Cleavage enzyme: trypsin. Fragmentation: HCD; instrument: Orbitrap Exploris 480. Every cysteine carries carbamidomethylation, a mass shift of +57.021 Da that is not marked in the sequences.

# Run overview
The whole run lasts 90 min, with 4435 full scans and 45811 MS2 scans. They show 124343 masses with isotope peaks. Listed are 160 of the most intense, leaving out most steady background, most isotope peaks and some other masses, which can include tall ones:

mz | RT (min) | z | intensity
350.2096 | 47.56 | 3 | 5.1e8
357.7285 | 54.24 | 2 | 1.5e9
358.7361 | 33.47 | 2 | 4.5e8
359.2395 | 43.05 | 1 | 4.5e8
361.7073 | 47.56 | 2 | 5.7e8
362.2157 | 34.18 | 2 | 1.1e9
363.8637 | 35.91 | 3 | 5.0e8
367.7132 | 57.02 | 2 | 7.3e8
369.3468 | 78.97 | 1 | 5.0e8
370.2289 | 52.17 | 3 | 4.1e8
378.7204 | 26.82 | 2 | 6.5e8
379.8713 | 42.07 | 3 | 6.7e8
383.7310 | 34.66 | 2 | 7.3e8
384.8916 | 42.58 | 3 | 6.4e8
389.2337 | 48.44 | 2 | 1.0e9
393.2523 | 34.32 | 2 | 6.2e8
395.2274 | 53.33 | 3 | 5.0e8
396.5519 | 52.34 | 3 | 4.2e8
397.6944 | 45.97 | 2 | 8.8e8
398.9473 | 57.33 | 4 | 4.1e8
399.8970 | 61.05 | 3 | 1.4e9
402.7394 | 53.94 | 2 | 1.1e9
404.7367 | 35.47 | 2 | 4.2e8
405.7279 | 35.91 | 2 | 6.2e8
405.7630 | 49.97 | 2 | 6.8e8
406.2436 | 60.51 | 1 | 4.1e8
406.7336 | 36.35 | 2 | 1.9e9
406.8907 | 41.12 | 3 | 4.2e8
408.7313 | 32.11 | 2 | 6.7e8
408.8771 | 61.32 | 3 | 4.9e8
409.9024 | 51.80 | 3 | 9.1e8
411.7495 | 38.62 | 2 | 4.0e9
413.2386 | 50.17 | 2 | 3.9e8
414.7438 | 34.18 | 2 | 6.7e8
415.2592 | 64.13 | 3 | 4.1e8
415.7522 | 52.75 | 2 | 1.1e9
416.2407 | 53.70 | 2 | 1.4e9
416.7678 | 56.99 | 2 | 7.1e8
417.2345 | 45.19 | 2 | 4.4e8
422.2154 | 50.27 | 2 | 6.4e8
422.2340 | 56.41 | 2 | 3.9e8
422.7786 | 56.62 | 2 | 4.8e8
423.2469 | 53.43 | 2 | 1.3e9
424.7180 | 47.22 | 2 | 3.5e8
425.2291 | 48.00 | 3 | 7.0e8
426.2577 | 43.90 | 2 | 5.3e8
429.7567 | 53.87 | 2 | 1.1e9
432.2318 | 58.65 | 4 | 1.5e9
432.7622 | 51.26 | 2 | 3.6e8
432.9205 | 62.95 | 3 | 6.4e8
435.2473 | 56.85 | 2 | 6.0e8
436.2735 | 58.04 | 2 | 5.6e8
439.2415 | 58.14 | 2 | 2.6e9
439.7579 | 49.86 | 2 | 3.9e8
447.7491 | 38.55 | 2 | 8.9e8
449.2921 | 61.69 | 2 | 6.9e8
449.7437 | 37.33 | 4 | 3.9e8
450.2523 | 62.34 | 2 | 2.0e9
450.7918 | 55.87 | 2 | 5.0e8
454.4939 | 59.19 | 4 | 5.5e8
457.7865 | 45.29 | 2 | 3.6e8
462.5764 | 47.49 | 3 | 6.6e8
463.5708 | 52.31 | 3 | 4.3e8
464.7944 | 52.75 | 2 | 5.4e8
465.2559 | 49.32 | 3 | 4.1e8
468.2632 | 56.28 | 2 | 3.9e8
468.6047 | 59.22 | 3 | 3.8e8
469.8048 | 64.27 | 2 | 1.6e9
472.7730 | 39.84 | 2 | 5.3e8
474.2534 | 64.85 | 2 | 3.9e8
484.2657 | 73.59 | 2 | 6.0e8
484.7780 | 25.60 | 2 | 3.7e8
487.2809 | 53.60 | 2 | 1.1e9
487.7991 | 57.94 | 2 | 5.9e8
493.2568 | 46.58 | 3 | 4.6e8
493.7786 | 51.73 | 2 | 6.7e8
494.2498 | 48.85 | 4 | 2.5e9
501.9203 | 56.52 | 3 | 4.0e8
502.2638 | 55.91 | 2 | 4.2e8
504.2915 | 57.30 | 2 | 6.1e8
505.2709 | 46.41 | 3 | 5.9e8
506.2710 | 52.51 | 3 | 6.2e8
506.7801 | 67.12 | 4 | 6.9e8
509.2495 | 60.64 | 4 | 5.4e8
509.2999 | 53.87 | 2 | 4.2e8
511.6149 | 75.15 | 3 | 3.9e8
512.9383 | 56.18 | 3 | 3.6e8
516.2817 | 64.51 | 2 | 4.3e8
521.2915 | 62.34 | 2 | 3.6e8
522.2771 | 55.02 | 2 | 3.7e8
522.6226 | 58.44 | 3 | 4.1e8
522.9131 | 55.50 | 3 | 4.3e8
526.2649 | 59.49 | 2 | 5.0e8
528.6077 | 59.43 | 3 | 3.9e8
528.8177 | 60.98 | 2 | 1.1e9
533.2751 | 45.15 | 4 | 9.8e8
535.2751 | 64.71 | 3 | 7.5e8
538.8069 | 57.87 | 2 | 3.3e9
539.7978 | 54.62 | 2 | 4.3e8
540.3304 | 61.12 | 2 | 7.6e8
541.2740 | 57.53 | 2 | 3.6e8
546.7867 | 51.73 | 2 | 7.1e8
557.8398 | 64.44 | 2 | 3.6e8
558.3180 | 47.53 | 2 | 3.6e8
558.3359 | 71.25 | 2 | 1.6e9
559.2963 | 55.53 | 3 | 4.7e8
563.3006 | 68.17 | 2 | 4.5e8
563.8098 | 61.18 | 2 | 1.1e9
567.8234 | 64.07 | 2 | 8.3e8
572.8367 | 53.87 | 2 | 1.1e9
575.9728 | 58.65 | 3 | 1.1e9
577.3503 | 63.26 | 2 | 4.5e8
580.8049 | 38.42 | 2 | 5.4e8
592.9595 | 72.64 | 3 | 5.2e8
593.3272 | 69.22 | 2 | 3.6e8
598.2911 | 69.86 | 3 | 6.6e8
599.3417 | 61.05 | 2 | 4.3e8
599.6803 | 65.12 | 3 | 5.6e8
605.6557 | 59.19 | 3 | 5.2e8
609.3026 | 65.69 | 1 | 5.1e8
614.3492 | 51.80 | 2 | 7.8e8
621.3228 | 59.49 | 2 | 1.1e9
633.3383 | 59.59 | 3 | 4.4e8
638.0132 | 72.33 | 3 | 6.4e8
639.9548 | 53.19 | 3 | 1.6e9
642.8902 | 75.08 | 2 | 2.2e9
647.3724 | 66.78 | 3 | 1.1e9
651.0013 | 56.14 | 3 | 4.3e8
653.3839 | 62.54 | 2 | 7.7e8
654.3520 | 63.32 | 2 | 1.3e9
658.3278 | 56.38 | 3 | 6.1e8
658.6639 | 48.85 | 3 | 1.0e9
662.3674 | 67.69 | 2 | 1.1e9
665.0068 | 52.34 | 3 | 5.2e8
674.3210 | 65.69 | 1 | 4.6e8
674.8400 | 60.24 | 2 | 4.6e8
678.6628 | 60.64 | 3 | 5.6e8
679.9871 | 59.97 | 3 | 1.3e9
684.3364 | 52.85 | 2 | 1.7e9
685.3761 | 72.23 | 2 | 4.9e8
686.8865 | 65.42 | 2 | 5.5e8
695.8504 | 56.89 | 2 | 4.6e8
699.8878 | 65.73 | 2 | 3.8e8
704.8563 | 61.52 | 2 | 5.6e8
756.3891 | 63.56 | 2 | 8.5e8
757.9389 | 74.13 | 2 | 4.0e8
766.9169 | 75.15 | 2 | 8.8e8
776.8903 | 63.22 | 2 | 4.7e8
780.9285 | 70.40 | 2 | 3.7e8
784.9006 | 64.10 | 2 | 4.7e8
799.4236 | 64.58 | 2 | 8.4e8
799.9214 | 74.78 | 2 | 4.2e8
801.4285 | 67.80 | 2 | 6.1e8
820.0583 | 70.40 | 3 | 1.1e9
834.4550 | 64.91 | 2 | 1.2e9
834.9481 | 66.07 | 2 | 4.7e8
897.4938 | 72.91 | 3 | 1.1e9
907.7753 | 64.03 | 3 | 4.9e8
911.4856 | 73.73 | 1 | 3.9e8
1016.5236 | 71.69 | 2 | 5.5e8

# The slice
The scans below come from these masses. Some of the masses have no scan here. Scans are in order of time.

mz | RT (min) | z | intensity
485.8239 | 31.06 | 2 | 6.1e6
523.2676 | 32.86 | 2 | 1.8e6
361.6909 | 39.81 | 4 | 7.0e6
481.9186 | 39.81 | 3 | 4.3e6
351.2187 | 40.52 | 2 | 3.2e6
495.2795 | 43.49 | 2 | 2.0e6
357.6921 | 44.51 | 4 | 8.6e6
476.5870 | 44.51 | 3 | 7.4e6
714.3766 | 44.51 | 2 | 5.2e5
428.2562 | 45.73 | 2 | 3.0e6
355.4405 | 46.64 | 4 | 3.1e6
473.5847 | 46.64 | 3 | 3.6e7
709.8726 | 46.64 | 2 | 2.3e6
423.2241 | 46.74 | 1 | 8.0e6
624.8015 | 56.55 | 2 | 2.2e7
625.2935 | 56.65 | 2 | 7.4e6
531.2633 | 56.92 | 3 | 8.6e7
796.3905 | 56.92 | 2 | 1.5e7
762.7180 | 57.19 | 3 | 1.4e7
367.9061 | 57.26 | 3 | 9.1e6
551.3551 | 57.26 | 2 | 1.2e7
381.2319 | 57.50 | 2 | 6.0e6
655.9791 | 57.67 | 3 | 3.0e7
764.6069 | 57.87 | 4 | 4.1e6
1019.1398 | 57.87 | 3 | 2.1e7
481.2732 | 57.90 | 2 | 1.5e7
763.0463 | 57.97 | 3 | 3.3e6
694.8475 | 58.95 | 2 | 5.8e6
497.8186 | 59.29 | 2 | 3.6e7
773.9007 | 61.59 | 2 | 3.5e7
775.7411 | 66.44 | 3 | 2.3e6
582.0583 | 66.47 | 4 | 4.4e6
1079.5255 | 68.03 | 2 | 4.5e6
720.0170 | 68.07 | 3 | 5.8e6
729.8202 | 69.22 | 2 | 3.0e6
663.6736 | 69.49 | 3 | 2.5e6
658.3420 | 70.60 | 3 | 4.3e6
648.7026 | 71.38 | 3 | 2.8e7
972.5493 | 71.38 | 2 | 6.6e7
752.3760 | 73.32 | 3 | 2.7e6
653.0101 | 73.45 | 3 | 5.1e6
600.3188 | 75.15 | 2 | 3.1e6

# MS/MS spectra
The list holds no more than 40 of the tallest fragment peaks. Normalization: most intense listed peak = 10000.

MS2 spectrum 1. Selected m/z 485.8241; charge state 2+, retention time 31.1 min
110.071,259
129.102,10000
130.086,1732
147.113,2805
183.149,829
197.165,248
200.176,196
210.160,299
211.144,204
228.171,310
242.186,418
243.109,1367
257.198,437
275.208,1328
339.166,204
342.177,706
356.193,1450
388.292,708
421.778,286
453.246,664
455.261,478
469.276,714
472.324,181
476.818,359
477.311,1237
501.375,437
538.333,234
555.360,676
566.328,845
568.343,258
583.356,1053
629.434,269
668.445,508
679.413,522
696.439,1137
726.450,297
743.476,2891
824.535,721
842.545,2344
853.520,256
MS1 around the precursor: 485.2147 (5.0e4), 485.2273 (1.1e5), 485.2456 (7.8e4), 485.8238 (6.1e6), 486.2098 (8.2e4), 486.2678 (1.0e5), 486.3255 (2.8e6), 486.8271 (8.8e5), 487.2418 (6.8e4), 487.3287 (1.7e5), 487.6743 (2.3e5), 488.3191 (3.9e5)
Candidate peptides:
1) KVNQILKK | almost certain, 99%
Explained peaks:
ion	m/z
y1	147.11
y2	275.21
y3	388.29
y4	501.38
y5	629.43
y6	743.48
y7	842.55
y7++	421.78
b2	228.17
b5	583.36
b6	696.44
b7	824.54
y1-H2O	129.10
y1-NH3	130.09
y2-H2O	257.20
y6-NH3	726.45
b2-H2O	210.16
b2-NH3	211.14
b4-NH3	453.25
b5-NH3	566.33
b6-NH3	679.41
a2	200.18
a5	555.36
a6	668.45
precursor-H2O++	476.82
precursor-NH3++	477.31
internal LK	242.19
internal NQ	243.11
internal VNQ	342.18
internal NQI	356.19
internal VNQI	455.26
internal NQIL	469.28

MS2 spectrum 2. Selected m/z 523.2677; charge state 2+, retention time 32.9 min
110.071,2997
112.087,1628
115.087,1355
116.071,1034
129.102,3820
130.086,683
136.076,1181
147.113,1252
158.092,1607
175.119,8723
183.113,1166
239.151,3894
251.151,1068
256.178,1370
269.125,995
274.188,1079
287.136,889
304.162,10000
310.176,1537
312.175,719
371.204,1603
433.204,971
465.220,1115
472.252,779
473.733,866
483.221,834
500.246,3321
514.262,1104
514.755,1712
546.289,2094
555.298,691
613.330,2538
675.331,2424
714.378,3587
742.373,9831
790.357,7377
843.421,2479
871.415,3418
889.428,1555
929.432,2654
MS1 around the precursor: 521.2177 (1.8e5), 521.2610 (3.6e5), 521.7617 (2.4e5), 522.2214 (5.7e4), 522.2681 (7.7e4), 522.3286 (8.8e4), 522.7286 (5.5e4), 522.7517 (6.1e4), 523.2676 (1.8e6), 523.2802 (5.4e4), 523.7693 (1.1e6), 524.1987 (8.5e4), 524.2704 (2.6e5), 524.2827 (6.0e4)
Candidate peptides:
1) VRDEIEER | almost certain, 99%
Explained peaks:
ion	m/z
y1	175.12
y2	304.16
y3	433.20
y4	546.29
y5	675.33
y6	790.36
y7++	473.73
b2	256.18
b3	371.20
b4	500.25
b5	613.33
b6	742.37
b7	871.42
y1-NH3	158.09
y2-NH3	287.14
y7-NH3	929.43
y7-NH3++	465.22
b2-NH3	239.15
b4-NH3	483.22
a4	472.25
a6	714.38
a7	843.42
precursor-H2O++	514.26
precursor-NH3++	514.76
immonium R-NH3	112.09

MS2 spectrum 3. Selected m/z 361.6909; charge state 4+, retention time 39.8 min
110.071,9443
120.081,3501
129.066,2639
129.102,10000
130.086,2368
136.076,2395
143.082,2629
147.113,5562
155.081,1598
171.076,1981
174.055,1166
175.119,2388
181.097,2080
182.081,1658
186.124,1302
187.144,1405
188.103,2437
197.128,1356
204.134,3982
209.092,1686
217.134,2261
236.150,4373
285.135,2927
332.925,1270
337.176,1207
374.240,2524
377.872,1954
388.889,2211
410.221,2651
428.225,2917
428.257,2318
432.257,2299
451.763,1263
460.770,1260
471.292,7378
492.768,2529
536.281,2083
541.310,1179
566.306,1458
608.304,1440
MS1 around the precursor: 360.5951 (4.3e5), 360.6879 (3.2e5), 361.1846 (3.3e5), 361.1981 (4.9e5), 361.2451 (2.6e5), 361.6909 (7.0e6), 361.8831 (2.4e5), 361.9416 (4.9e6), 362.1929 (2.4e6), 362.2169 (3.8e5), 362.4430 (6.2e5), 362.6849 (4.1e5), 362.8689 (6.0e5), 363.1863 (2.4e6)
Candidate peptides:
1) NTPFHTM[Oxidation]KPGLGK | almost certain, 99%
Explained peaks:
ion	m/z
y1	147.11
y2	204.13
y4	374.24
y5	471.29
y5++	236.15
y9++	492.77
y10++	566.31
y10+++	377.87
y11+++	410.22
y1-H2O	129.10
y1-NH3	130.09
y2-H2O	186.12
y9-CH4SO++	460.77
a2	188.10
internal PG	155.08
internal FH	285.14
immonium H	110.07
immonium F	120.08

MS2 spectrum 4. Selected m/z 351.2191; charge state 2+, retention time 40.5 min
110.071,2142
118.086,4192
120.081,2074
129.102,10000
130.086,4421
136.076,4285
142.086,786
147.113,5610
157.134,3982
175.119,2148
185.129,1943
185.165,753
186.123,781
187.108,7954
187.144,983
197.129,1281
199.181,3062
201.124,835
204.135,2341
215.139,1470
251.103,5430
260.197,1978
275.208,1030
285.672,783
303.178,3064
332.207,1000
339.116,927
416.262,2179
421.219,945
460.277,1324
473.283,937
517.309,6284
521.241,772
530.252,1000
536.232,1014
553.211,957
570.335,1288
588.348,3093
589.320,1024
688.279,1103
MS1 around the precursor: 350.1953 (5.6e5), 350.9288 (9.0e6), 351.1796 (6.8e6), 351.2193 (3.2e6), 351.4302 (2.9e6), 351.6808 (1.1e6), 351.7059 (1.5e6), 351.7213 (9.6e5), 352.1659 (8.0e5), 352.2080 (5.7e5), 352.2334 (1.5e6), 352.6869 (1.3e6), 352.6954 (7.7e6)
Candidate peptides:
1) LATLAGR | highly likely, 90%
Explained peaks:
ion	m/z
y1	175.12
y3	303.18
y4	416.26
y5	517.31
y6	588.35
b2	185.13
y6-H2O	570.34
y6-H2O++	285.67
a2	157.13

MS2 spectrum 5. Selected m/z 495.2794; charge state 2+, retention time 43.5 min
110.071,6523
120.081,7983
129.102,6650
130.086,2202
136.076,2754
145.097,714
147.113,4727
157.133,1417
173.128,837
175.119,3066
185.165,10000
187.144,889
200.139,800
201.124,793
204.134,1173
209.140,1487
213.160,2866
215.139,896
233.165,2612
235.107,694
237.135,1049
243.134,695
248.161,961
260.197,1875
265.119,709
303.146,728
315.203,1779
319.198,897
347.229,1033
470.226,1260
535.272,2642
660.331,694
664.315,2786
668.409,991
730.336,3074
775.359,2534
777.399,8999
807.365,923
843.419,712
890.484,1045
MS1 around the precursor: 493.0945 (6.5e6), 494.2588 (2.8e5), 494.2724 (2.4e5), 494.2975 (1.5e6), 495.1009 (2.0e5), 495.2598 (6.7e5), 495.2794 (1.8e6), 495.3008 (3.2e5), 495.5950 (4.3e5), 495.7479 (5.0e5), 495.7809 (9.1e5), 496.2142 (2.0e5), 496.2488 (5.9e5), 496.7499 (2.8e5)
Candidate peptides:
1) VILESEATK | almost certain, 99%
Explained peaks:
ion	m/z
y1	147.11
y2	248.16
y3	319.20
y5	535.27
y6	664.32
y7	777.40
y8	890.48
b2	213.16
y1-H2O	129.10
y1-NH3	130.09
a2	185.17

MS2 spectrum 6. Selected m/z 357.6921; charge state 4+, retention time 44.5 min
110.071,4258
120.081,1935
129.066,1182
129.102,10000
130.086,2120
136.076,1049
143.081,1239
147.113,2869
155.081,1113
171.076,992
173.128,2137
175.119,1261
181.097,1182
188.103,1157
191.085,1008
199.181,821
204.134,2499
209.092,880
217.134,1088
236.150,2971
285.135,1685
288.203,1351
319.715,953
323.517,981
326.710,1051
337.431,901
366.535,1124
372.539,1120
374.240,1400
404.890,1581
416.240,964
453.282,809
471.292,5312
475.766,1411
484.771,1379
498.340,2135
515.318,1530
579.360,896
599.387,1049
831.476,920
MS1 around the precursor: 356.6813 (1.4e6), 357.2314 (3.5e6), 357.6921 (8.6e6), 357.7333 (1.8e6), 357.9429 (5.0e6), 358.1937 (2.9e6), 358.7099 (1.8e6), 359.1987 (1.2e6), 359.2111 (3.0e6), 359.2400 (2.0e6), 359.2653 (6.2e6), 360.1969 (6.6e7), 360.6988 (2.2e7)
Compared with scan 3, this peptide measures about 16.00 Da lighter. The peaks in common include that scan's y1, y2, y4, y5 and y5++. Shifted by that mass, divided by the ion's charge: that scan's y9++ to 484.77, y10+++ to 372.54, y11+++ to 404.89.
Candidate peptides:
1) NTPFHTMKPGLGK | almost certain, 99%
Explained peaks:
ion	m/z
y1	147.11
y2	204.13
y4	374.24
y5	471.29
y5++	236.15
y6	599.39
y8	831.48
y8++	416.24
y9++	484.77
y9+++	323.52
y10+++	372.54
y11+++	404.89
y1-H2O	129.10
y1-NH3	130.09
y9-H2O++	475.77
a2	188.10
internal PG	155.08
internal FH	285.14
immonium H	110.07
immonium F	120.08

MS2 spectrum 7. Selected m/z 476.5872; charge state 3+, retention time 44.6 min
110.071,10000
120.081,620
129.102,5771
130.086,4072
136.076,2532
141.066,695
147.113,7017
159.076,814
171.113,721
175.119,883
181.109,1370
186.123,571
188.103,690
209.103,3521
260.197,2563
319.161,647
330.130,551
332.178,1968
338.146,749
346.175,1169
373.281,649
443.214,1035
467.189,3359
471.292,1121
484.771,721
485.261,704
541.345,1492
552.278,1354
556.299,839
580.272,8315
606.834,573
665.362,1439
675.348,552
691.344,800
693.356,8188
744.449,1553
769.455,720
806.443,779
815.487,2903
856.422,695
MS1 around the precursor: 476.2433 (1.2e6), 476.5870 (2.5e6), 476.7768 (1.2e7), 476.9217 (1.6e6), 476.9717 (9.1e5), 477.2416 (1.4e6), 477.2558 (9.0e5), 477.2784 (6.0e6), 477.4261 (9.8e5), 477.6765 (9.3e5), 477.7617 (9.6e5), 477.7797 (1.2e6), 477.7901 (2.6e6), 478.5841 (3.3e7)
The same neutral mass as scan 6, in a different charge state and at about the same time. The peaks in common include that scan's y1, y5 and y9++.
Candidate peptides:
1) NTPFHTMKPGLGK | highly likely, 90%
Explained peaks:
ion	m/z
y1	147.11
y5	471.29
y9++	484.77
y11++	606.83
y1-H2O	129.10
y1-NH3	130.09
y2-H2O	186.12
a2	188.10
internal TPF	346.18
immonium H	110.07
immonium F	120.08
Likely also present: HEAELLLK, charge 2, m/z 476.78; its peaks: y2 260.20, b3 338.15, y3 373.28, b4 467.19, b5 580.27, b6 693.36, b7 806.44, y7 815.49

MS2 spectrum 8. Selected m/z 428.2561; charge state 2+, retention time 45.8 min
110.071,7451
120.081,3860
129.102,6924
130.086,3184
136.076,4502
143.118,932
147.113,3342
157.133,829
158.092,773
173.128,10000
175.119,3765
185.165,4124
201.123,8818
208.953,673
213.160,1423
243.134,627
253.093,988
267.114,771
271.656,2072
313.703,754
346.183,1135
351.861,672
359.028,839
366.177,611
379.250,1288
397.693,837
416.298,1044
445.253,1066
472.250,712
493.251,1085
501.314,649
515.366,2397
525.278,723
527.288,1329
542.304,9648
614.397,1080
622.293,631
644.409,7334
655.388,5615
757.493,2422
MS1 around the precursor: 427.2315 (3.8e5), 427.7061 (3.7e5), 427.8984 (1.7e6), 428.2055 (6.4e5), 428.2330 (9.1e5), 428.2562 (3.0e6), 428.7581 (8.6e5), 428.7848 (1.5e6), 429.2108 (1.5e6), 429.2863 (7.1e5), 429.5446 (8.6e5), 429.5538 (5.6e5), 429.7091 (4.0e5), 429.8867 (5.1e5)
Candidate peptides:
1) TVLPNGVR | more likely than not, 80%
Explained peaks:
ion	m/z
y1	175.12
y4	445.25
y5	542.30
y5++	271.66
y6	655.39
b2	201.12
y1-NH3	158.09
y5-NH3	525.28
a2	173.13

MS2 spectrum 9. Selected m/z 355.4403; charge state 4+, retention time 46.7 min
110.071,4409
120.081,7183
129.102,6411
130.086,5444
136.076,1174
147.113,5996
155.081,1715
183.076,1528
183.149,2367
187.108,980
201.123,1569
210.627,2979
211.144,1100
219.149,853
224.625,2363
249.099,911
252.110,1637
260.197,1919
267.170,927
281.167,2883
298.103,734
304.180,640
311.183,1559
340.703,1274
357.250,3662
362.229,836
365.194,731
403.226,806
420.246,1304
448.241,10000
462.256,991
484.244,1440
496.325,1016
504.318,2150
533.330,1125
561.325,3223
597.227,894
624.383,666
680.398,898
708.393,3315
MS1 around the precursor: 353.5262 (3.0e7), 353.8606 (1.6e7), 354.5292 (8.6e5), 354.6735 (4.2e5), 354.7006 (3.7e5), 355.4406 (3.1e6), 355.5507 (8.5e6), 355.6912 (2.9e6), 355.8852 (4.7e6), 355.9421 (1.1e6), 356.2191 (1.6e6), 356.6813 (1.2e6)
Candidate peptides:
1) NHTEDVVQHVLK | almost certain, 99%
Explained peaks:
ion	m/z
y1	147.11
y2	260.20
y4	496.33
y5	624.38
y6++	362.23
b2	252.11
b5	597.23
y1-H2O	129.10
y1-NH3	130.09
y5-NH3++	304.18
internal VQH	365.19
immonium H	110.07
Likely also present: RPGHIFPLK, charge 3, m/z 355.55; its peaks: b3 311.18, y3 357.25, b4 448.24, y4 504.32, b5 561.33, b6 708.39

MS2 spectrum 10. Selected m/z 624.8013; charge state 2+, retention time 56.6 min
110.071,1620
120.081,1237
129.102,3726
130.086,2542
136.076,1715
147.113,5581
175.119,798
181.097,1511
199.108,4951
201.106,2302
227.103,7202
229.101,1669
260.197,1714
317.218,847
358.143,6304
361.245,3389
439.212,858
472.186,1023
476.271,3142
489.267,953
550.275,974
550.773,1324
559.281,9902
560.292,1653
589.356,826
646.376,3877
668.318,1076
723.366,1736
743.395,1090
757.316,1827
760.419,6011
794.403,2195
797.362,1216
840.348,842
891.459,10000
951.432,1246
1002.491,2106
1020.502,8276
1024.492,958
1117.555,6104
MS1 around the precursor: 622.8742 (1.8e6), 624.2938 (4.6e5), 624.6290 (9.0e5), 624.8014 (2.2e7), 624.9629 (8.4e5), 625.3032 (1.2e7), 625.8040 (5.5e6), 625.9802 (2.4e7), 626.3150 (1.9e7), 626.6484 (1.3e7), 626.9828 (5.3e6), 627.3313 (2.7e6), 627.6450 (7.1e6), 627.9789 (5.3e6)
Candidate peptides:
1) MPEMNGIDTLK | almost certain, 99%
Explained peaks:
ion	m/z
y1	147.11
y2	260.20
y3	361.25
y4	476.27
y5	589.36
y6	646.38
y7	760.42
y8	891.46
y9	1020.50
y10	1117.56
y10++	559.28
b2	229.10
b3	358.14
y1-H2O	129.10
y1-NH3	130.09
y7-NH3	743.40
y9-H2O	1002.49
y10-H2O++	550.28
y10-NH3++	550.77
a2	201.11
internal PE-CO	199.11
internal PE	227.10
internal PEMN	472.19

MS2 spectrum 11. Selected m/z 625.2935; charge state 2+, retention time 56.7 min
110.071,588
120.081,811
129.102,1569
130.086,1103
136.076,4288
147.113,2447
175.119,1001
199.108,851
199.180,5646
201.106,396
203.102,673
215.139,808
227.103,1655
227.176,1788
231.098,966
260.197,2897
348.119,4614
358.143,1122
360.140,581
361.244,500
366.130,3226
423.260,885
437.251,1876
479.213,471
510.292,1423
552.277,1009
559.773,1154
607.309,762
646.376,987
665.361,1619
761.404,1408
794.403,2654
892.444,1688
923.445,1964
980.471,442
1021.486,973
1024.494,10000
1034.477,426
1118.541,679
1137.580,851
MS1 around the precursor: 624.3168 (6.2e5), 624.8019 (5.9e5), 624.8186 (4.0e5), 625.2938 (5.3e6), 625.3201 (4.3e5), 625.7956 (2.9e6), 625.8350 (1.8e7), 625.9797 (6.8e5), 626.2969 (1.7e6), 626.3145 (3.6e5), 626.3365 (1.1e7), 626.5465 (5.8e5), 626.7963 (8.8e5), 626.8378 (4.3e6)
Compared with scan 10, the neutral mass is about 0.98 Da heavier. The peaks in common include scan 10's b3, y1, y2, y3 and y6. Moved by the same mass, divided by the ion's charge: that scan's y7 to 761.40, y8 to 892.44, y9 to 1021.49, y10 to 1118.54, y10++ to 559.77.
Candidate peptides:
1) MPEMN[Deamidated]GIDTLK | almost certain, 99%
Explained peaks:
ion	m/z
y1	147.11
y2	260.20
y3	361.24
y6	646.38
y7	761.40
y8	892.44
y9	1021.49
y10	1118.54
y10++	559.77
b3	358.14
y1-H2O	129.10
y1-NH3	130.09
a2	201.11

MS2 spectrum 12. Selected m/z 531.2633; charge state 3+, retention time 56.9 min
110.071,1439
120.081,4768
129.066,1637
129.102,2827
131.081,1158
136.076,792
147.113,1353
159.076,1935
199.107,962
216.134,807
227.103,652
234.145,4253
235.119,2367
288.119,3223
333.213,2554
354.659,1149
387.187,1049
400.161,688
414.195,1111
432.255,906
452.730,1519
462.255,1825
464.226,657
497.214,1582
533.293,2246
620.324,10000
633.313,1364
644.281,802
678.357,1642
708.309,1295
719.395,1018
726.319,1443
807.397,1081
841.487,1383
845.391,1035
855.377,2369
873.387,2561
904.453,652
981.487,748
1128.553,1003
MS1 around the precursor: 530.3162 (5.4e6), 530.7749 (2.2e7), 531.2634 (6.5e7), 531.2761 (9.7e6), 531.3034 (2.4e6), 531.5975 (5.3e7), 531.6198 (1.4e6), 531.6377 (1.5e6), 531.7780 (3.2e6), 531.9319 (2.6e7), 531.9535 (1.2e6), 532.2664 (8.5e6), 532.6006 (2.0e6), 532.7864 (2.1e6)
Candidate peptides:
1) GATPHFDFVSAEVSK | almost certain, 99%
Explained peaks:
ion	m/z
y1	147.11
y2	234.15
y3	333.21
y4	462.26
y5	533.29
y6	620.32
y7	719.40
y9	981.49
y10	1128.55
y11++	633.31
b2	129.07
b5	464.23
b7	726.32
b8	873.39
y1-H2O	129.10
y2-H2O	216.13
b7-H2O	708.31
b7-H2O++	354.66
b8-H2O	855.38
a8	845.39
internal SA-CO	131.08
internal SA	159.08
internal TP	199.11
internal PH	235.12
internal SAE	288.12
internal VSAE	387.19
internal HFD	400.16
internal PHFD	497.21
internal PHFDF	644.28
immonium H	110.07
immonium F	120.08

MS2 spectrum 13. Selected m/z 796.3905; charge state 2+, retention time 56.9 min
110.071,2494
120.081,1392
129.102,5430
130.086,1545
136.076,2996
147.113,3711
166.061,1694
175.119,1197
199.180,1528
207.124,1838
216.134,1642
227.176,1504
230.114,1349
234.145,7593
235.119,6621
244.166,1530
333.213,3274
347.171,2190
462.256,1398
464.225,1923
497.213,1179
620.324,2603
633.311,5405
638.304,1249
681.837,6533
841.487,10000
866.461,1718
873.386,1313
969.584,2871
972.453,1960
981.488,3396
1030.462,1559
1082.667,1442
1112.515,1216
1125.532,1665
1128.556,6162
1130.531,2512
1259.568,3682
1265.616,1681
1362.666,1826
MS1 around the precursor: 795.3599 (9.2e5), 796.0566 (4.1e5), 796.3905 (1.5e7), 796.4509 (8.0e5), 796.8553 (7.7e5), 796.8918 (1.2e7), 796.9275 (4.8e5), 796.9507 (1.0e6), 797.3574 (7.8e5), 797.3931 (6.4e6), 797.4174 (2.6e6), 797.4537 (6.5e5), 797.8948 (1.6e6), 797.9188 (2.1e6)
The same neutral mass as scan 12, at another charge and at about the same time. Shared peaks include scan 12's y1, y2, y3, y4, y6, y9, y10 and y11++.
Candidate peptides:
1) GATPHFDFVSAEVSK | almost certain, 99%
Explained peaks:
ion	m/z
y1	147.11
y2	234.15
y3	333.21
y4	462.26
y6	620.32
y8	866.46
y9	981.49
y10	1128.56
y11	1265.62
y11++	633.31
y12	1362.67
y12++	681.84
b3	230.11
b5	464.23
b8	873.39
b9	972.45
b11	1130.53
b12	1259.57
y1-H2O	129.10
y1-NH3	130.09
y2-H2O	216.13
b11-H2O	1112.52
internal PH-CO	207.12
internal PH	235.12
internal PHFD	497.21
immonium H	110.07
immonium F	120.08

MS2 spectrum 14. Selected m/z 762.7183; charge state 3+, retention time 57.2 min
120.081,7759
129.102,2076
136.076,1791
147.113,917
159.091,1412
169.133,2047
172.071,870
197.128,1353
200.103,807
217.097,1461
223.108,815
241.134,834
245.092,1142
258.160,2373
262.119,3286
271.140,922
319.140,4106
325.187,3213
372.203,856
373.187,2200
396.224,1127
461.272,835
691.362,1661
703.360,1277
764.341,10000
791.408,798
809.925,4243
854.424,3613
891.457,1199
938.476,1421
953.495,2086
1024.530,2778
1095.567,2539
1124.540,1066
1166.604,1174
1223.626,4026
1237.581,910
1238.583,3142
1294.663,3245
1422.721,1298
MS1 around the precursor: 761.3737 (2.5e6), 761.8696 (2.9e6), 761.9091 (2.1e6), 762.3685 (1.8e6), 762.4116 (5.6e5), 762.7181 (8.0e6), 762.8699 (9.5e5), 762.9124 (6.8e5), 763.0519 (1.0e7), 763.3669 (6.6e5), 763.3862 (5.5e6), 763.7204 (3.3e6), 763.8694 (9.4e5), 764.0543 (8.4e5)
Candidate peptides:
1) FNGVSYPVQAGAAAVYTEEGKK | almost certain, 99%
Explained peaks:
ion	m/z
y1	147.11
y4	461.27
y6	691.36
y7	854.42
y8	953.50
y9	1024.53
y10	1095.57
y11	1166.60
y12	1223.63
y13	1294.66
y14	1422.72
y16++	809.93
y17++	891.46
b2	262.12
b3	319.14
y1-H2O	129.10
b2-NH3	245.09
internal PV-CO	169.13
internal NG	172.07
internal PV	197.13
internal QA	200.10
internal NGV	271.14
internal PVQ	325.19
internal PVQA	396.22
immonium F	120.08
immonium Y	136.08

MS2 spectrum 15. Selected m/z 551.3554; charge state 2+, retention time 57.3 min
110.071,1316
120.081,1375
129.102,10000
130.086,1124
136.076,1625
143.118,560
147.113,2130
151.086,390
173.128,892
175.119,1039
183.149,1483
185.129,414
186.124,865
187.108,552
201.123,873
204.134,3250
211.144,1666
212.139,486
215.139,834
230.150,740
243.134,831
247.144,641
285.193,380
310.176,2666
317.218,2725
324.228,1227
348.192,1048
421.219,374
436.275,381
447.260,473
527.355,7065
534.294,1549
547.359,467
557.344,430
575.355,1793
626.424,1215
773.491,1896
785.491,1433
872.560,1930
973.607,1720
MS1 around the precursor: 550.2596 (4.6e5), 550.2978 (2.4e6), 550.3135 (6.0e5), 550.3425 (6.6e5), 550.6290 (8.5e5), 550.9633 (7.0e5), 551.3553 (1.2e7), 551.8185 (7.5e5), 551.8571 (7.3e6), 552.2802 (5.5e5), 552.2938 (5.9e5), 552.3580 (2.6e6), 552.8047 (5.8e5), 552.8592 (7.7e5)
Candidate peptides:
1) KTVFVPIIGK | almost certain, 99%
Explained peaks:
ion	m/z
y1	147.11
y2	204.13
y3	317.22
y5	527.36
y6	626.42
y7	773.49
y8	872.56
y9	973.61
b2	230.15
b5	575.36
b7	785.49
y1-H2O	129.10
y1-NH3	130.09
y2-H2O	186.12
y2-NH3	187.11
b2-H2O	212.14
b5-H2O	557.34
a5	547.36
internal TV-CO	173.13
internal PI-CO	183.15
internal TV	201.12
internal PI	211.14
internal VF	247.14
internal PII	324.23
internal TVF	348.19
internal TVFV	447.26
immonium F	120.08

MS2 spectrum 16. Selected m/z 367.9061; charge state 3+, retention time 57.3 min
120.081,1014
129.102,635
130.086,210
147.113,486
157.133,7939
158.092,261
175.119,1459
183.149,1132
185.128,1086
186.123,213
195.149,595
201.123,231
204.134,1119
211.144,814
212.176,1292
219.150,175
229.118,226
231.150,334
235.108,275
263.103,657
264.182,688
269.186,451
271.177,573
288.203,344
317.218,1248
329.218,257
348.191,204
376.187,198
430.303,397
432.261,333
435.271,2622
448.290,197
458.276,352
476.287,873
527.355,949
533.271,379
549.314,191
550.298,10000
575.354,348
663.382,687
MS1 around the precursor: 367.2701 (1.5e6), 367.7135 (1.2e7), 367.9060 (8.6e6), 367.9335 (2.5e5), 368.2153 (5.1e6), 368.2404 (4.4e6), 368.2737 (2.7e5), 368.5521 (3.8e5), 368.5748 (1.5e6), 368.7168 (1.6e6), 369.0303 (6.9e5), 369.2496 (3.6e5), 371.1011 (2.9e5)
The same neutral mass as scan 15, in a different charge state and at about the same time. Shared peaks include that scan's b5, y1, y2, y3 and y5.
Candidate peptides:
1) KTVFVPIIGK | almost certain, 99%
Explained peaks:
ion	m/z
y1	147.11
y2	204.13
y3	317.22
y4	430.30
y5	527.36
y5++	264.18
b3	329.22
b4	476.29
b5	575.35
y1-H2O	129.10
y1-NH3	130.09
y2-H2O	186.12
b4-H2O	458.28
a4	448.29
immonium F	120.08

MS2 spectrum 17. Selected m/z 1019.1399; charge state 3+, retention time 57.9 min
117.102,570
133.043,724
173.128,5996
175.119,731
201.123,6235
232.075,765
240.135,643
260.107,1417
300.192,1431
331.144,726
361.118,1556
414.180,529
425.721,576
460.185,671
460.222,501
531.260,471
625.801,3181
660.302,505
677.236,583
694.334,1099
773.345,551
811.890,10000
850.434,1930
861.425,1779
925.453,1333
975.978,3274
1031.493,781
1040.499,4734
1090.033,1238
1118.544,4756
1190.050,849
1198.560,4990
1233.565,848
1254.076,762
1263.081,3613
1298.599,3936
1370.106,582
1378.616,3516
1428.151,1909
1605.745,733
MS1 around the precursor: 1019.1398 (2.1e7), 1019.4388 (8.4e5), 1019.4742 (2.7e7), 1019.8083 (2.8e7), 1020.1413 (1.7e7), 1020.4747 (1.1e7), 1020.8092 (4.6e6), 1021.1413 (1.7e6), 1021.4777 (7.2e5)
Candidate peptides:
1) TVVCAECGVETQVPFQPTSDRPVYCR | almost certain, 99%
Explained peaks:
ion	m/z
y1	175.12
y5	694.33
y6	850.43
y6++	425.72
y10++	625.80
y13++	811.89
y14++	861.43
y15++	925.45
y16++	975.98
y17++	1040.50
y18++	1090.03
y19++	1118.54
y20++	1198.56
y21++	1263.08
y22++	1298.60
y23++	1378.62
y24++	1428.15
b2	201.12
b3	300.19
b4	460.22
b5	531.26
b6	660.30
y10-NH3	1233.57
y13-NH3	1605.75
y17-H2O++	1031.49
y20-NH3++	1190.05
y21-H2O++	1254.08
y23-NH3++	1370.11
a2	173.13
internal CA	232.08
internal VC	260.11
internal VCA	331.14
internal CAE	361.12
internal VCAE	460.19
immonium C(cam)	133.04

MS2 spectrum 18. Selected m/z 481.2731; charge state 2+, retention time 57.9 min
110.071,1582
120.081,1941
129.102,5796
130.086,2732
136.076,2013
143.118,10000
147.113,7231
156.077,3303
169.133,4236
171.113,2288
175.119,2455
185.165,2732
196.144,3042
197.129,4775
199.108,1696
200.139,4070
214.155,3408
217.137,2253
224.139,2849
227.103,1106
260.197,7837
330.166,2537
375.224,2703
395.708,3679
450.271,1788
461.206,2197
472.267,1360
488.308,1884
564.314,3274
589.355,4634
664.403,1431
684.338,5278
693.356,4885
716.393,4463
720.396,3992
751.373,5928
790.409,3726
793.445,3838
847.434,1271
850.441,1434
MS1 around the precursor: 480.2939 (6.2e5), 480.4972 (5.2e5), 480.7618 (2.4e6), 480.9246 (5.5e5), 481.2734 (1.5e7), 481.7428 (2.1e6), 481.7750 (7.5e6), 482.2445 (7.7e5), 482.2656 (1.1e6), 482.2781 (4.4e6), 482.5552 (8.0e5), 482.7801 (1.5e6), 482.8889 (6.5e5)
Candidate peptides:
1) QLMTIDIK | almost certain, 99%
Explained peaks:
ion	m/z
y1	147.11
y2	260.20
y3	375.22
y4	488.31
y5	589.36
y6	720.40
y1-H2O	129.10
y1-NH3	130.09
b2-H2O	224.14
b6-H2O	684.34
a2	214.16
precursor-H2O++	472.27
internal TID	330.17
internal MTID	461.21

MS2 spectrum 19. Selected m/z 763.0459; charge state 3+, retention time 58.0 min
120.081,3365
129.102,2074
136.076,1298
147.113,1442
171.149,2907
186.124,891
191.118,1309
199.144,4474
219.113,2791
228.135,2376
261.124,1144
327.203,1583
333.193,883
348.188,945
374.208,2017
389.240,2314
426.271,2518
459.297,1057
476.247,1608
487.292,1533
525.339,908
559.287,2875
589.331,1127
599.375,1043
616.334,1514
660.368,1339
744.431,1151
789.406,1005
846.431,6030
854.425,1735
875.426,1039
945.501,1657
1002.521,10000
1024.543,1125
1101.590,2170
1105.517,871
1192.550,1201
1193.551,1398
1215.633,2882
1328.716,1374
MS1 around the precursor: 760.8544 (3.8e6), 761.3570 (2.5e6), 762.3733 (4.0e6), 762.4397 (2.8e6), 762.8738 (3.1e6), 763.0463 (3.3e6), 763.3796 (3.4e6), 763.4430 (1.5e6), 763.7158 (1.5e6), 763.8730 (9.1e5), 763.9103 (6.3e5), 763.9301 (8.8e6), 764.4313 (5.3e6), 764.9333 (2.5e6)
Candidate peptides:
1) FN[Deamidated]GVSYPVQAGAAAVYTEEGKK | about even, 50%
Explained peaks:
ion	m/z
y1	147.11
y7	854.43
y9	1024.54
b12	1192.55
y1-H2O	129.10
immonium F	120.08
immonium Y	136.08
b12 isotope	1193.55

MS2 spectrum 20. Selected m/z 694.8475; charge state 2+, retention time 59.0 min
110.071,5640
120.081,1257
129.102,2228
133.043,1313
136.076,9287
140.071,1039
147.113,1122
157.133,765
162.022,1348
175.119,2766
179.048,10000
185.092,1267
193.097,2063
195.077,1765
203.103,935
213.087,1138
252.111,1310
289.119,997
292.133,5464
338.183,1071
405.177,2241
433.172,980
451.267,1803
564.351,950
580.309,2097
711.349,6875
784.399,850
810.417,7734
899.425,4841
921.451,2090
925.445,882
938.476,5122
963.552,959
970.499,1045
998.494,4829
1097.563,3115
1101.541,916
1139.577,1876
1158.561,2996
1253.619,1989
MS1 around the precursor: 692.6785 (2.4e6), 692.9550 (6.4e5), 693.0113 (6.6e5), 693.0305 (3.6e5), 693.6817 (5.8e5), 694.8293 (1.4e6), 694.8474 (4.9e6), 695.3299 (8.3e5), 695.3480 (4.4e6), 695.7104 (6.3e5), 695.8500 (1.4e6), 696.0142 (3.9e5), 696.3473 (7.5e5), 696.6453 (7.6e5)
Candidate peptides:
1) LIEHGYADVVLC | highly likely, 90%
Explained peaks:
ion	m/z
y1	179.05
y2	292.13
b7	784.40
b8	899.43
b9	998.49
b10	1097.56
a9	970.50
immonium H	110.07
immonium C(cam)	133.04
immonium Y	136.08

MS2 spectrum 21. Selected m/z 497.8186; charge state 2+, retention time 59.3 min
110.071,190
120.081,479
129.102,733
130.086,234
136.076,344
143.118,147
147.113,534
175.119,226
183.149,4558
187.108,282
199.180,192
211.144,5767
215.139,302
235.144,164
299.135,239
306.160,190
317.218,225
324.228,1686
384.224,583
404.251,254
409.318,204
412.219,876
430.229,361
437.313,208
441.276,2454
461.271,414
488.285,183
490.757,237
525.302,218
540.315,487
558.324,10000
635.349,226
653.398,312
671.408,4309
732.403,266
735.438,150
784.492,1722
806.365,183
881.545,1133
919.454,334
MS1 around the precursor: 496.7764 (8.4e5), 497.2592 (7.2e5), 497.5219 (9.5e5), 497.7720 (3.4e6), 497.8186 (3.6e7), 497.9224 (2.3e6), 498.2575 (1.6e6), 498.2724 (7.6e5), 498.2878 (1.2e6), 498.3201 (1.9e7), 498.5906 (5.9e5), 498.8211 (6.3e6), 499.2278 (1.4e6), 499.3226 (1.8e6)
Candidate peptides:
1) IPIIPGSGLK | almost certain, 99%
Explained peaks:
ion	m/z
y1	147.11
y3	317.22
y4	404.25
y5	461.27
y6	558.32
y7	671.41
y8	784.49
y9	881.55
y9++	441.28
b2	211.14
b3	324.23
b4	437.31
b8	735.44
y1-H2O	129.10
y1-NH3	130.09
y6-H2O	540.32
y7-H2O	653.40
a2	183.15
a4	409.32
internal PGSG	299.14
internal PGSGL	412.22

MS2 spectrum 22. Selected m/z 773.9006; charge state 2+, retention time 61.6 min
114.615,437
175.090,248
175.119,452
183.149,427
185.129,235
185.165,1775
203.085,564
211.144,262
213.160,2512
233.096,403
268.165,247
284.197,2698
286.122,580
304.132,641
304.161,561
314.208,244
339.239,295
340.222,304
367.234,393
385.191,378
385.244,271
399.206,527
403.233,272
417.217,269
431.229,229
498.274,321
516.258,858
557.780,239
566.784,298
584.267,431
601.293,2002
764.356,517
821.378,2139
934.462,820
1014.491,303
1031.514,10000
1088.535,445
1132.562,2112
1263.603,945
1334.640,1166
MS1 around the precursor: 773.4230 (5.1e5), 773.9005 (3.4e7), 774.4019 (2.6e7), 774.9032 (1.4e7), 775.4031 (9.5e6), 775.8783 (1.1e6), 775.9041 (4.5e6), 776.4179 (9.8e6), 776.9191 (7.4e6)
Candidate peptides:
1) VLAMTPLGYPAEER | almost certain, 99%
Explained peaks:
ion	m/z
y1	175.12
y2	304.16
y5	601.29
y6	764.36
y7	821.38
y8	934.46
y9	1031.51
y9++	516.26
y10	1132.56
y10++	566.78
y11	1263.60
y12	1334.64
b2	213.16
b3	284.20
y5-NH3	584.27
y9-NH3	1014.49
y10-H2O++	557.78
b5-H2O	498.27
a2	185.17
internal AM-CO	175.09
internal PL-CO	183.15
internal LA	185.13
internal AM	203.09
internal PL	211.14
internal MT	233.10
internal PLG	268.17
internal AMT-H2O	286.12
internal AMT	304.13
internal LAMT	417.22
internal PLGY	431.23

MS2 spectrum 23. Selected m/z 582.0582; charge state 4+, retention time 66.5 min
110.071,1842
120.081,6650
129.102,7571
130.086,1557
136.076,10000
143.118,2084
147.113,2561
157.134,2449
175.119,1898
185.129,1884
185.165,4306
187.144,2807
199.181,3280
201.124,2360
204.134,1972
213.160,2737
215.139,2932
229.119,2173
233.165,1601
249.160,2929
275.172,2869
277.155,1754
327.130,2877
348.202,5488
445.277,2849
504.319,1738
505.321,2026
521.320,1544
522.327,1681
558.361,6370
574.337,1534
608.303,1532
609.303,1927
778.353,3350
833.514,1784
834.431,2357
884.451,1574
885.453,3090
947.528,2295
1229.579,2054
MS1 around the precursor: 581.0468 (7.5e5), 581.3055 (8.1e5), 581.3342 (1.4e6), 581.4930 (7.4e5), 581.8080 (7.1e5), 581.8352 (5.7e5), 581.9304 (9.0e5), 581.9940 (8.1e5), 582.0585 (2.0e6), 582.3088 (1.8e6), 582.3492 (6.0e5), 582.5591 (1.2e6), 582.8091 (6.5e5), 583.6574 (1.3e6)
Candidate peptides:
1) ILTFMDHHYAPDNLVIAVAGK | highly likely, 90%
Explained peaks:
ion	m/z
y1	147.11
y2	204.13
y3	275.17
y5	445.28
y6	558.36
b10	1229.58
b13++	778.35
y1-H2O	129.10
y1-NH3	130.09
a2	199.18
internal PDN	327.13
immonium H	110.07
immonium F	120.08
immonium Y	136.08

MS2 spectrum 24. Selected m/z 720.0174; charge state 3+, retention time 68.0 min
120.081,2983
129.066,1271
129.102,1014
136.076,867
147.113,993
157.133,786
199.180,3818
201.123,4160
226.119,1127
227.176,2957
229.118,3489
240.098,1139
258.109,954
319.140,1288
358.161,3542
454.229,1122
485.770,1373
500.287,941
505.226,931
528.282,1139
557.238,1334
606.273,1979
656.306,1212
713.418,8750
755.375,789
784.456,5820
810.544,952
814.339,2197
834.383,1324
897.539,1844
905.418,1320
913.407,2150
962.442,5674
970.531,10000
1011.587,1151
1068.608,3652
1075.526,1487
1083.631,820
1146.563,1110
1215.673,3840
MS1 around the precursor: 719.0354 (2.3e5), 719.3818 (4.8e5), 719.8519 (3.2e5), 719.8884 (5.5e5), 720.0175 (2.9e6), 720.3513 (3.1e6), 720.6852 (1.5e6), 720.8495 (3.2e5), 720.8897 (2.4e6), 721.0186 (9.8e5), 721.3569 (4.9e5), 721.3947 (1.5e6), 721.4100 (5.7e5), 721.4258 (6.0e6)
Candidate peptides:
1) EQPQMAEVVAIGADITNDEK | almost certain, 99%
Explained peaks:
ion	m/z
y1	147.11
y4	505.23
y5	606.27
y7	834.38
y8	905.42
y9	962.44
y10	1075.53
y11	1146.56
b2	258.11
b7	814.34
b8	913.41
y1-H2O	129.10
b2-H2O	240.10
internal PQMAE	557.24
internal PQMAEV	656.31

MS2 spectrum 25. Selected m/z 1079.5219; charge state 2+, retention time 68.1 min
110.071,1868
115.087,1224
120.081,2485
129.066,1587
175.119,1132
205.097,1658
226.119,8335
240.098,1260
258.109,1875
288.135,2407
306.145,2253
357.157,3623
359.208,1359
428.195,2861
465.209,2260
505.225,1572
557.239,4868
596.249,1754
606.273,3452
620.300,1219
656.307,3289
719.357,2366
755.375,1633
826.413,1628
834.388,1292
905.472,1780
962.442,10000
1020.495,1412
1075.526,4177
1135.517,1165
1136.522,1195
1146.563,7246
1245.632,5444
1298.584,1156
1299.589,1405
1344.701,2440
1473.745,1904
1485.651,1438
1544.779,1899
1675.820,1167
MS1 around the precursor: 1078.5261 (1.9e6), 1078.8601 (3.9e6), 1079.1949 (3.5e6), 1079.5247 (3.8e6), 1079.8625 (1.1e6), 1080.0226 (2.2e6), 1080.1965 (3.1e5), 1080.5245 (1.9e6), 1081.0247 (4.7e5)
The same neutral mass as scan 24, in a different charge state and at about the same time. Shared peaks include scan 24's b2, y4, y5, y7, y9, y10 and y11.
Candidate peptides:
1) EQPQMAEVVAIGADITNDEK | almost certain, 99%
Explained peaks:
ion	m/z
y4	505.23
y5	606.27
y6	719.36
y7	834.39
y9	962.44
y10	1075.53
y11	1146.56
y12	1245.63
y13	1344.70
y14	1473.75
y15	1544.78
y16	1675.82
b2	258.11
b2-H2O	240.10
b4-H2O	465.21
b5-H2O	596.25
internal GA	129.07
internal QP	226.12
internal PQM	357.16
internal PQMA	428.20
internal PQMAE	557.24
internal PQMAEV	656.31
Likely also present: FGTVLENVVLHPDTQVADYDDATLTENTR, charge 3, m/z 1078.53; its peaks: y1 175.12, b2 205.10, b3 306.15, y5 620.30, y8 905.47, y9 1020.50, y10 1135.52, y11 1298.58

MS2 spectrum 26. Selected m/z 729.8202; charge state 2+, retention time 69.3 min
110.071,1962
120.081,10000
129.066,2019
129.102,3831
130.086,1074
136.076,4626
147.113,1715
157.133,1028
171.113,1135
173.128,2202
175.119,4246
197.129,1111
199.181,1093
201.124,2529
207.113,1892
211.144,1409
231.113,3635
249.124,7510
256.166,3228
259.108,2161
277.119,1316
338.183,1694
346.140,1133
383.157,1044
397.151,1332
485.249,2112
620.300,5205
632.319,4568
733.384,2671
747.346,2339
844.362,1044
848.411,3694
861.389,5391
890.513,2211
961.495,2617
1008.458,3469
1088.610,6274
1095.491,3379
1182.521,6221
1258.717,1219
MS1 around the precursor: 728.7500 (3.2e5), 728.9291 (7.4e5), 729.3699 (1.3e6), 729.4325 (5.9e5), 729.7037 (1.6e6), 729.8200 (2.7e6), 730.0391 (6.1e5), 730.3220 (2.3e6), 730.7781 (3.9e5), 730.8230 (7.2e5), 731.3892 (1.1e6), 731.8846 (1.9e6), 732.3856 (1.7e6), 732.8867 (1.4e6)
Candidate peptides:
1) EFSSFNDFFYR | almost certain, 99%
Explained peaks:
ion	m/z
y1	175.12
y2	338.18
y3	485.25
y4	632.32
y5	747.35
y6	861.39
y7	1008.46
y8	1095.49
y9	1182.52
b2	277.12
y6-NH3	844.36
b2-H2O	259.11
b3-H2O	346.14
a2	249.12
immonium F	120.08
immonium Y	136.08

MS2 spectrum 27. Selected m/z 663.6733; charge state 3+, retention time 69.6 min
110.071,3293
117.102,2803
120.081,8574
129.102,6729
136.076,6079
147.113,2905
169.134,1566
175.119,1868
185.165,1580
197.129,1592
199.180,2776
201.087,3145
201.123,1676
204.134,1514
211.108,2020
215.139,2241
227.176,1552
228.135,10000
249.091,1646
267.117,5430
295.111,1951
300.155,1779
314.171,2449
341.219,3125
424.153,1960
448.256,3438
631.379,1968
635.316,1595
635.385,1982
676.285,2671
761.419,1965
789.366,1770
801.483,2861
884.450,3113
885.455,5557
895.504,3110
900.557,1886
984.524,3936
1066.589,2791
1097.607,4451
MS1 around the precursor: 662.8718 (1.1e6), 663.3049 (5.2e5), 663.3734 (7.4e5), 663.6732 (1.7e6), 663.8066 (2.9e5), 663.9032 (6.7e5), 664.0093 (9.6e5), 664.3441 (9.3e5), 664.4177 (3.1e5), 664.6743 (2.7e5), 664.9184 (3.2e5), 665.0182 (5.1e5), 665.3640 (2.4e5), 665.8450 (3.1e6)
Candidate peptides:
1) M[Oxidation]EM[Oxidation]TALTIGELHELLAGK | about even, 60%
Explained peaks:
ion	m/z
y1	147.11
y2	204.13
y10	1066.59
y1-H2O	129.10
b16-H2O++	884.45
a2	249.09
immonium H	110.07

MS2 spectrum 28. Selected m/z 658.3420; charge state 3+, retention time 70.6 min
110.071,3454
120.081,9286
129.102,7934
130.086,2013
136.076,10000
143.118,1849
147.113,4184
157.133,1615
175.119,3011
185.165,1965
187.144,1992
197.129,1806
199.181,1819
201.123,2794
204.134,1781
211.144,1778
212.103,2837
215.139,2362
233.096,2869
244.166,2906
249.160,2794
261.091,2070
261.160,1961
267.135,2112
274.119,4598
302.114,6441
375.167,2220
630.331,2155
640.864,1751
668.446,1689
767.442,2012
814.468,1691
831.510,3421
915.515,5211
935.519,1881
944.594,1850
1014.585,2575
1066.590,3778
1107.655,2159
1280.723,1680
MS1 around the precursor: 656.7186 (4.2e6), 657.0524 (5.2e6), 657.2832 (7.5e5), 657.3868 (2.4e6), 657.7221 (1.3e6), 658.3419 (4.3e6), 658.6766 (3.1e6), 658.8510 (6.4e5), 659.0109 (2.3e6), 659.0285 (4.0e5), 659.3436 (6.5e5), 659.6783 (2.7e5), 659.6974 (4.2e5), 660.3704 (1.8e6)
Candidate peptides:
1) MEM[Oxidation]TALTIGELHELLAGK | highly likely, 90%
Explained peaks:
ion	m/z
y1	147.11
y2	204.13
y7	767.44
y10	1066.59
y12	1280.72
y12++	640.86
b2	261.09
y1-H2O	129.10
y1-NH3	130.09
a2	233.10
immonium H	110.07

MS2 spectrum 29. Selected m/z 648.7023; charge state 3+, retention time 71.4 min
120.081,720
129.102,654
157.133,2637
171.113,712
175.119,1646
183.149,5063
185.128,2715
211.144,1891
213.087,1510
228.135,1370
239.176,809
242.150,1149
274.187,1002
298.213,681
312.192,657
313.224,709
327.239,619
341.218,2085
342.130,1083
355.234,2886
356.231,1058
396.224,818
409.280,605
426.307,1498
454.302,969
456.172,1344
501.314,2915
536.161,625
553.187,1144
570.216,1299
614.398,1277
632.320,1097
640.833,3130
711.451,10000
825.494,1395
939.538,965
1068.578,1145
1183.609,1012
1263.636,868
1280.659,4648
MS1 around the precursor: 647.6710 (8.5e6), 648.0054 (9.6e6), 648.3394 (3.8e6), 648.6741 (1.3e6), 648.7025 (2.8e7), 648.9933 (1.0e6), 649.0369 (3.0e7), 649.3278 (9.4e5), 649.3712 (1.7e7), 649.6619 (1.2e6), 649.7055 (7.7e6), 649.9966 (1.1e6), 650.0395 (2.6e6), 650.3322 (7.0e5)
Candidate peptides:
1) ALIGVPIPDENNPINIVR | almost certain, 99%
Explained peaks:
ion	m/z
y1	175.12
y2	274.19
y4	501.31
y5	614.40
y6	711.45
y6++	356.23
y7	825.49
y8	939.54
y9	1068.58
y10	1183.61
y11	1280.66
y11++	640.83
b2	185.13
b3	298.21
b4	355.23
b5	454.30
y11-NH3	1263.64
y11-NH3++	632.32
a2	157.13
a4	327.24
a5	426.31
internal IG	171.11
internal PI-CO	183.15
internal PI	211.14
internal PD	213.09
internal IN	228.14
internal INI	341.22
internal PDE	342.13
internal PDEN	456.17
internal PDENN	570.22

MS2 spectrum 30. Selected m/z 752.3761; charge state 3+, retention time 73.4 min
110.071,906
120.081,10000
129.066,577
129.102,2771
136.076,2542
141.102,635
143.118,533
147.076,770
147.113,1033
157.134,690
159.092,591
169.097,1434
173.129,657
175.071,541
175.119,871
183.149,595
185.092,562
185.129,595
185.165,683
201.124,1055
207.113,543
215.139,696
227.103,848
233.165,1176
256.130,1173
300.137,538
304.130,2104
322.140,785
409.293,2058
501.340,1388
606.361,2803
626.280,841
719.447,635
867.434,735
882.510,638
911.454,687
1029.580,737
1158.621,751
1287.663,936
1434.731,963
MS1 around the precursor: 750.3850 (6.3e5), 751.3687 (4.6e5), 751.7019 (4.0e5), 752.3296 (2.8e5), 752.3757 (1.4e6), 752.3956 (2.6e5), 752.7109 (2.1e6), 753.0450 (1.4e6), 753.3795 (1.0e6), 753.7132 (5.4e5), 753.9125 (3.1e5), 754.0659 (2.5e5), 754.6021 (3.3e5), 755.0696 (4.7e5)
Candidate peptides:
1) SSFISPAMFEEFYLPAYKK | almost certain, 99%
Explained peaks:
ion	m/z
y1	147.11
y5	606.36
y6	719.45
y7	882.51
y8	1029.58
y9	1158.62
y10	1287.66
y11	1434.73
y14++	867.43
b2	175.07
b3	322.14
y1-H2O	129.10
b3-H2O	304.13
a2	147.08
internal PA-CO	141.10
internal PA	169.10
internal IS-CO	173.13
internal SP	185.09
internal IS	201.12
internal SPA	256.13
internal PAM	300.14
immonium F	120.08
immonium Y	136.08

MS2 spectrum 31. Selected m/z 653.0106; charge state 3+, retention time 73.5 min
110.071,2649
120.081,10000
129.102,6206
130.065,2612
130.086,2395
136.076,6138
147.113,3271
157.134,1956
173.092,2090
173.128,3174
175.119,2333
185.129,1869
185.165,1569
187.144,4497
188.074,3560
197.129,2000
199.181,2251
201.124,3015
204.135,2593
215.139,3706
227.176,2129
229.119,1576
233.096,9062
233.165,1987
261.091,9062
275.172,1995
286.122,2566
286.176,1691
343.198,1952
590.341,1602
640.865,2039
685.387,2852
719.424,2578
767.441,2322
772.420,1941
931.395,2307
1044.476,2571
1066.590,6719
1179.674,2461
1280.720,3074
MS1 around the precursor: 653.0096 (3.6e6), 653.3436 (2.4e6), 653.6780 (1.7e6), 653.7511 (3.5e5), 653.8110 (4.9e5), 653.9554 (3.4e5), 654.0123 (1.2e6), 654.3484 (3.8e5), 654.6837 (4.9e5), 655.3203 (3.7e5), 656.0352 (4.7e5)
Relative to scan 28, the neutral mass is about 15.99 Da lighter. Recurring here: that scan's b2, y1, y2, y7, y10, y12 and y12++.
Candidate peptides:
1) MEMTALTIGELHELLAGK | highly likely, 90%
Explained peaks:
ion	m/z
y1	147.11
y2	204.14
y3	275.17
y7	767.44
y10	1066.59
y11	1179.67
y11++	590.34
y12	1280.72
y12++	640.87
b2	261.09
y1-H2O	129.10
y1-NH3	130.09
a2	233.10
internal TAL	286.18
immonium H	110.07

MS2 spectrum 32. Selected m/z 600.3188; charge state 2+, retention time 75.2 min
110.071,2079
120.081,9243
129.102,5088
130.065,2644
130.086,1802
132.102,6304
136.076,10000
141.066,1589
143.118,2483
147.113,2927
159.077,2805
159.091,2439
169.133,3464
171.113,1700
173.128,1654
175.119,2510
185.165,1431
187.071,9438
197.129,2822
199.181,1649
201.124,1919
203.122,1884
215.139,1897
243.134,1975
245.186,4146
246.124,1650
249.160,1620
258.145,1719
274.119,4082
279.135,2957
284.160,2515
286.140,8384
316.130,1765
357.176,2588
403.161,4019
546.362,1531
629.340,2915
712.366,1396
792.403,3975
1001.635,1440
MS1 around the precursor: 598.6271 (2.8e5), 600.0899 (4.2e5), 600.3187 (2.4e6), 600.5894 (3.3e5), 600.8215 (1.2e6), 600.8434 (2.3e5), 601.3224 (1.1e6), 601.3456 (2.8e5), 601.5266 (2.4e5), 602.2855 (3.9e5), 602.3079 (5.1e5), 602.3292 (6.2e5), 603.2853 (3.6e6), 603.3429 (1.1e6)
Candidate peptides:
1) GEVAPVSWELL | almost certain, 99%
Explained peaks:
ion	m/z
y1	132.10
y2	245.19
b2	187.07
b3	286.14
b4	357.18
a2	159.08
a3	258.15
internal PVS	284.16
internal SWE	403.16
internal PVSWEL	712.37
immonium W	159.09

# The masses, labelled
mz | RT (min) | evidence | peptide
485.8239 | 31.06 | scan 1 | KVNQILKK
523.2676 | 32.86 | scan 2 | VRDEIEER
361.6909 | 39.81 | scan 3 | NTPFHTM[Oxidation]KPGLGK
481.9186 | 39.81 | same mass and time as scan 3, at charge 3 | NTPFHTM[Oxidation]KPGLGK
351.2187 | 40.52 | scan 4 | LATLAGR
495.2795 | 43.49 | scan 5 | VILESEATK
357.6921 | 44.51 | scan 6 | NTPFHTMKPGLGK
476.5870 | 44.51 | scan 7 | NTPFHTMKPGLGK
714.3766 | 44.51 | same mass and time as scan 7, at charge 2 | NTPFHTMKPGLGK
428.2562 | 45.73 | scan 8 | TVLPNGVR (uncertain)
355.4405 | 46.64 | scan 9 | NHTEDVVQHVLK
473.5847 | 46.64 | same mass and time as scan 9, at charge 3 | NHTEDVVQHVLK
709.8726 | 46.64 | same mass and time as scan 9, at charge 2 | NHTEDVVQHVLK
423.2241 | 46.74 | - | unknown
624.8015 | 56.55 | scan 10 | MPEMNGIDTLK
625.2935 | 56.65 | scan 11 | MPEMN[Deamidated]GIDTLK
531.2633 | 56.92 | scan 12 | GATPHFDFVSAEVSK
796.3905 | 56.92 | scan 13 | GATPHFDFVSAEVSK
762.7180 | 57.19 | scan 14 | FNGVSYPVQAGAAAVYTEEGKK
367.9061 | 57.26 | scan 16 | KTVFVPIIGK
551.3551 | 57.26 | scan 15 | KTVFVPIIGK
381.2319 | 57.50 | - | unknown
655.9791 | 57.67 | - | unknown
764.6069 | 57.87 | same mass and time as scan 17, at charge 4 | TVVCAECGVETQVPFQPTSDRPVYCR
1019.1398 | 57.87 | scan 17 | TVVCAECGVETQVPFQPTSDRPVYCR
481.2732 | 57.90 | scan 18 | QLMTIDIK
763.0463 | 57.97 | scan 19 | FN[Deamidated]GVSYPVQAGAAAVYTEEGKK (only a guess)
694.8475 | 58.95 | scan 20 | LIEHGYADVVLC
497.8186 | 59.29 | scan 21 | IPIIPGSGLK
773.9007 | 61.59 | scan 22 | VLAMTPLGYPAEER
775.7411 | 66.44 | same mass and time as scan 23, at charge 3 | ILTFMDHHYAPDNLVIAVAGK
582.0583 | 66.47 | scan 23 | ILTFMDHHYAPDNLVIAVAGK
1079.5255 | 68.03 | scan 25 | EQPQMAEVVAIGADITNDEK
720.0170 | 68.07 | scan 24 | EQPQMAEVVAIGADITNDEK
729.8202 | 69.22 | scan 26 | EFSSFNDFFYR
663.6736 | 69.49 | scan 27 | M[Oxidation]EM[Oxidation]TALTIGELHELLAGK (uncertain)
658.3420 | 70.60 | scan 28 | MEM[Oxidation]TALTIGELHELLAGK
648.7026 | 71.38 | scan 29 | ALIGVPIPDENNPINIVR
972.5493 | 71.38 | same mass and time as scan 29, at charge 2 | ALIGVPIPDENNPINIVR
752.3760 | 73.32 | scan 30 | SSFISPAMFEEFYLPAYKK
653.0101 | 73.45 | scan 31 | MEMTALTIGELHELLAGK
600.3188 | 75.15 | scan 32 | GEVAPVSWELL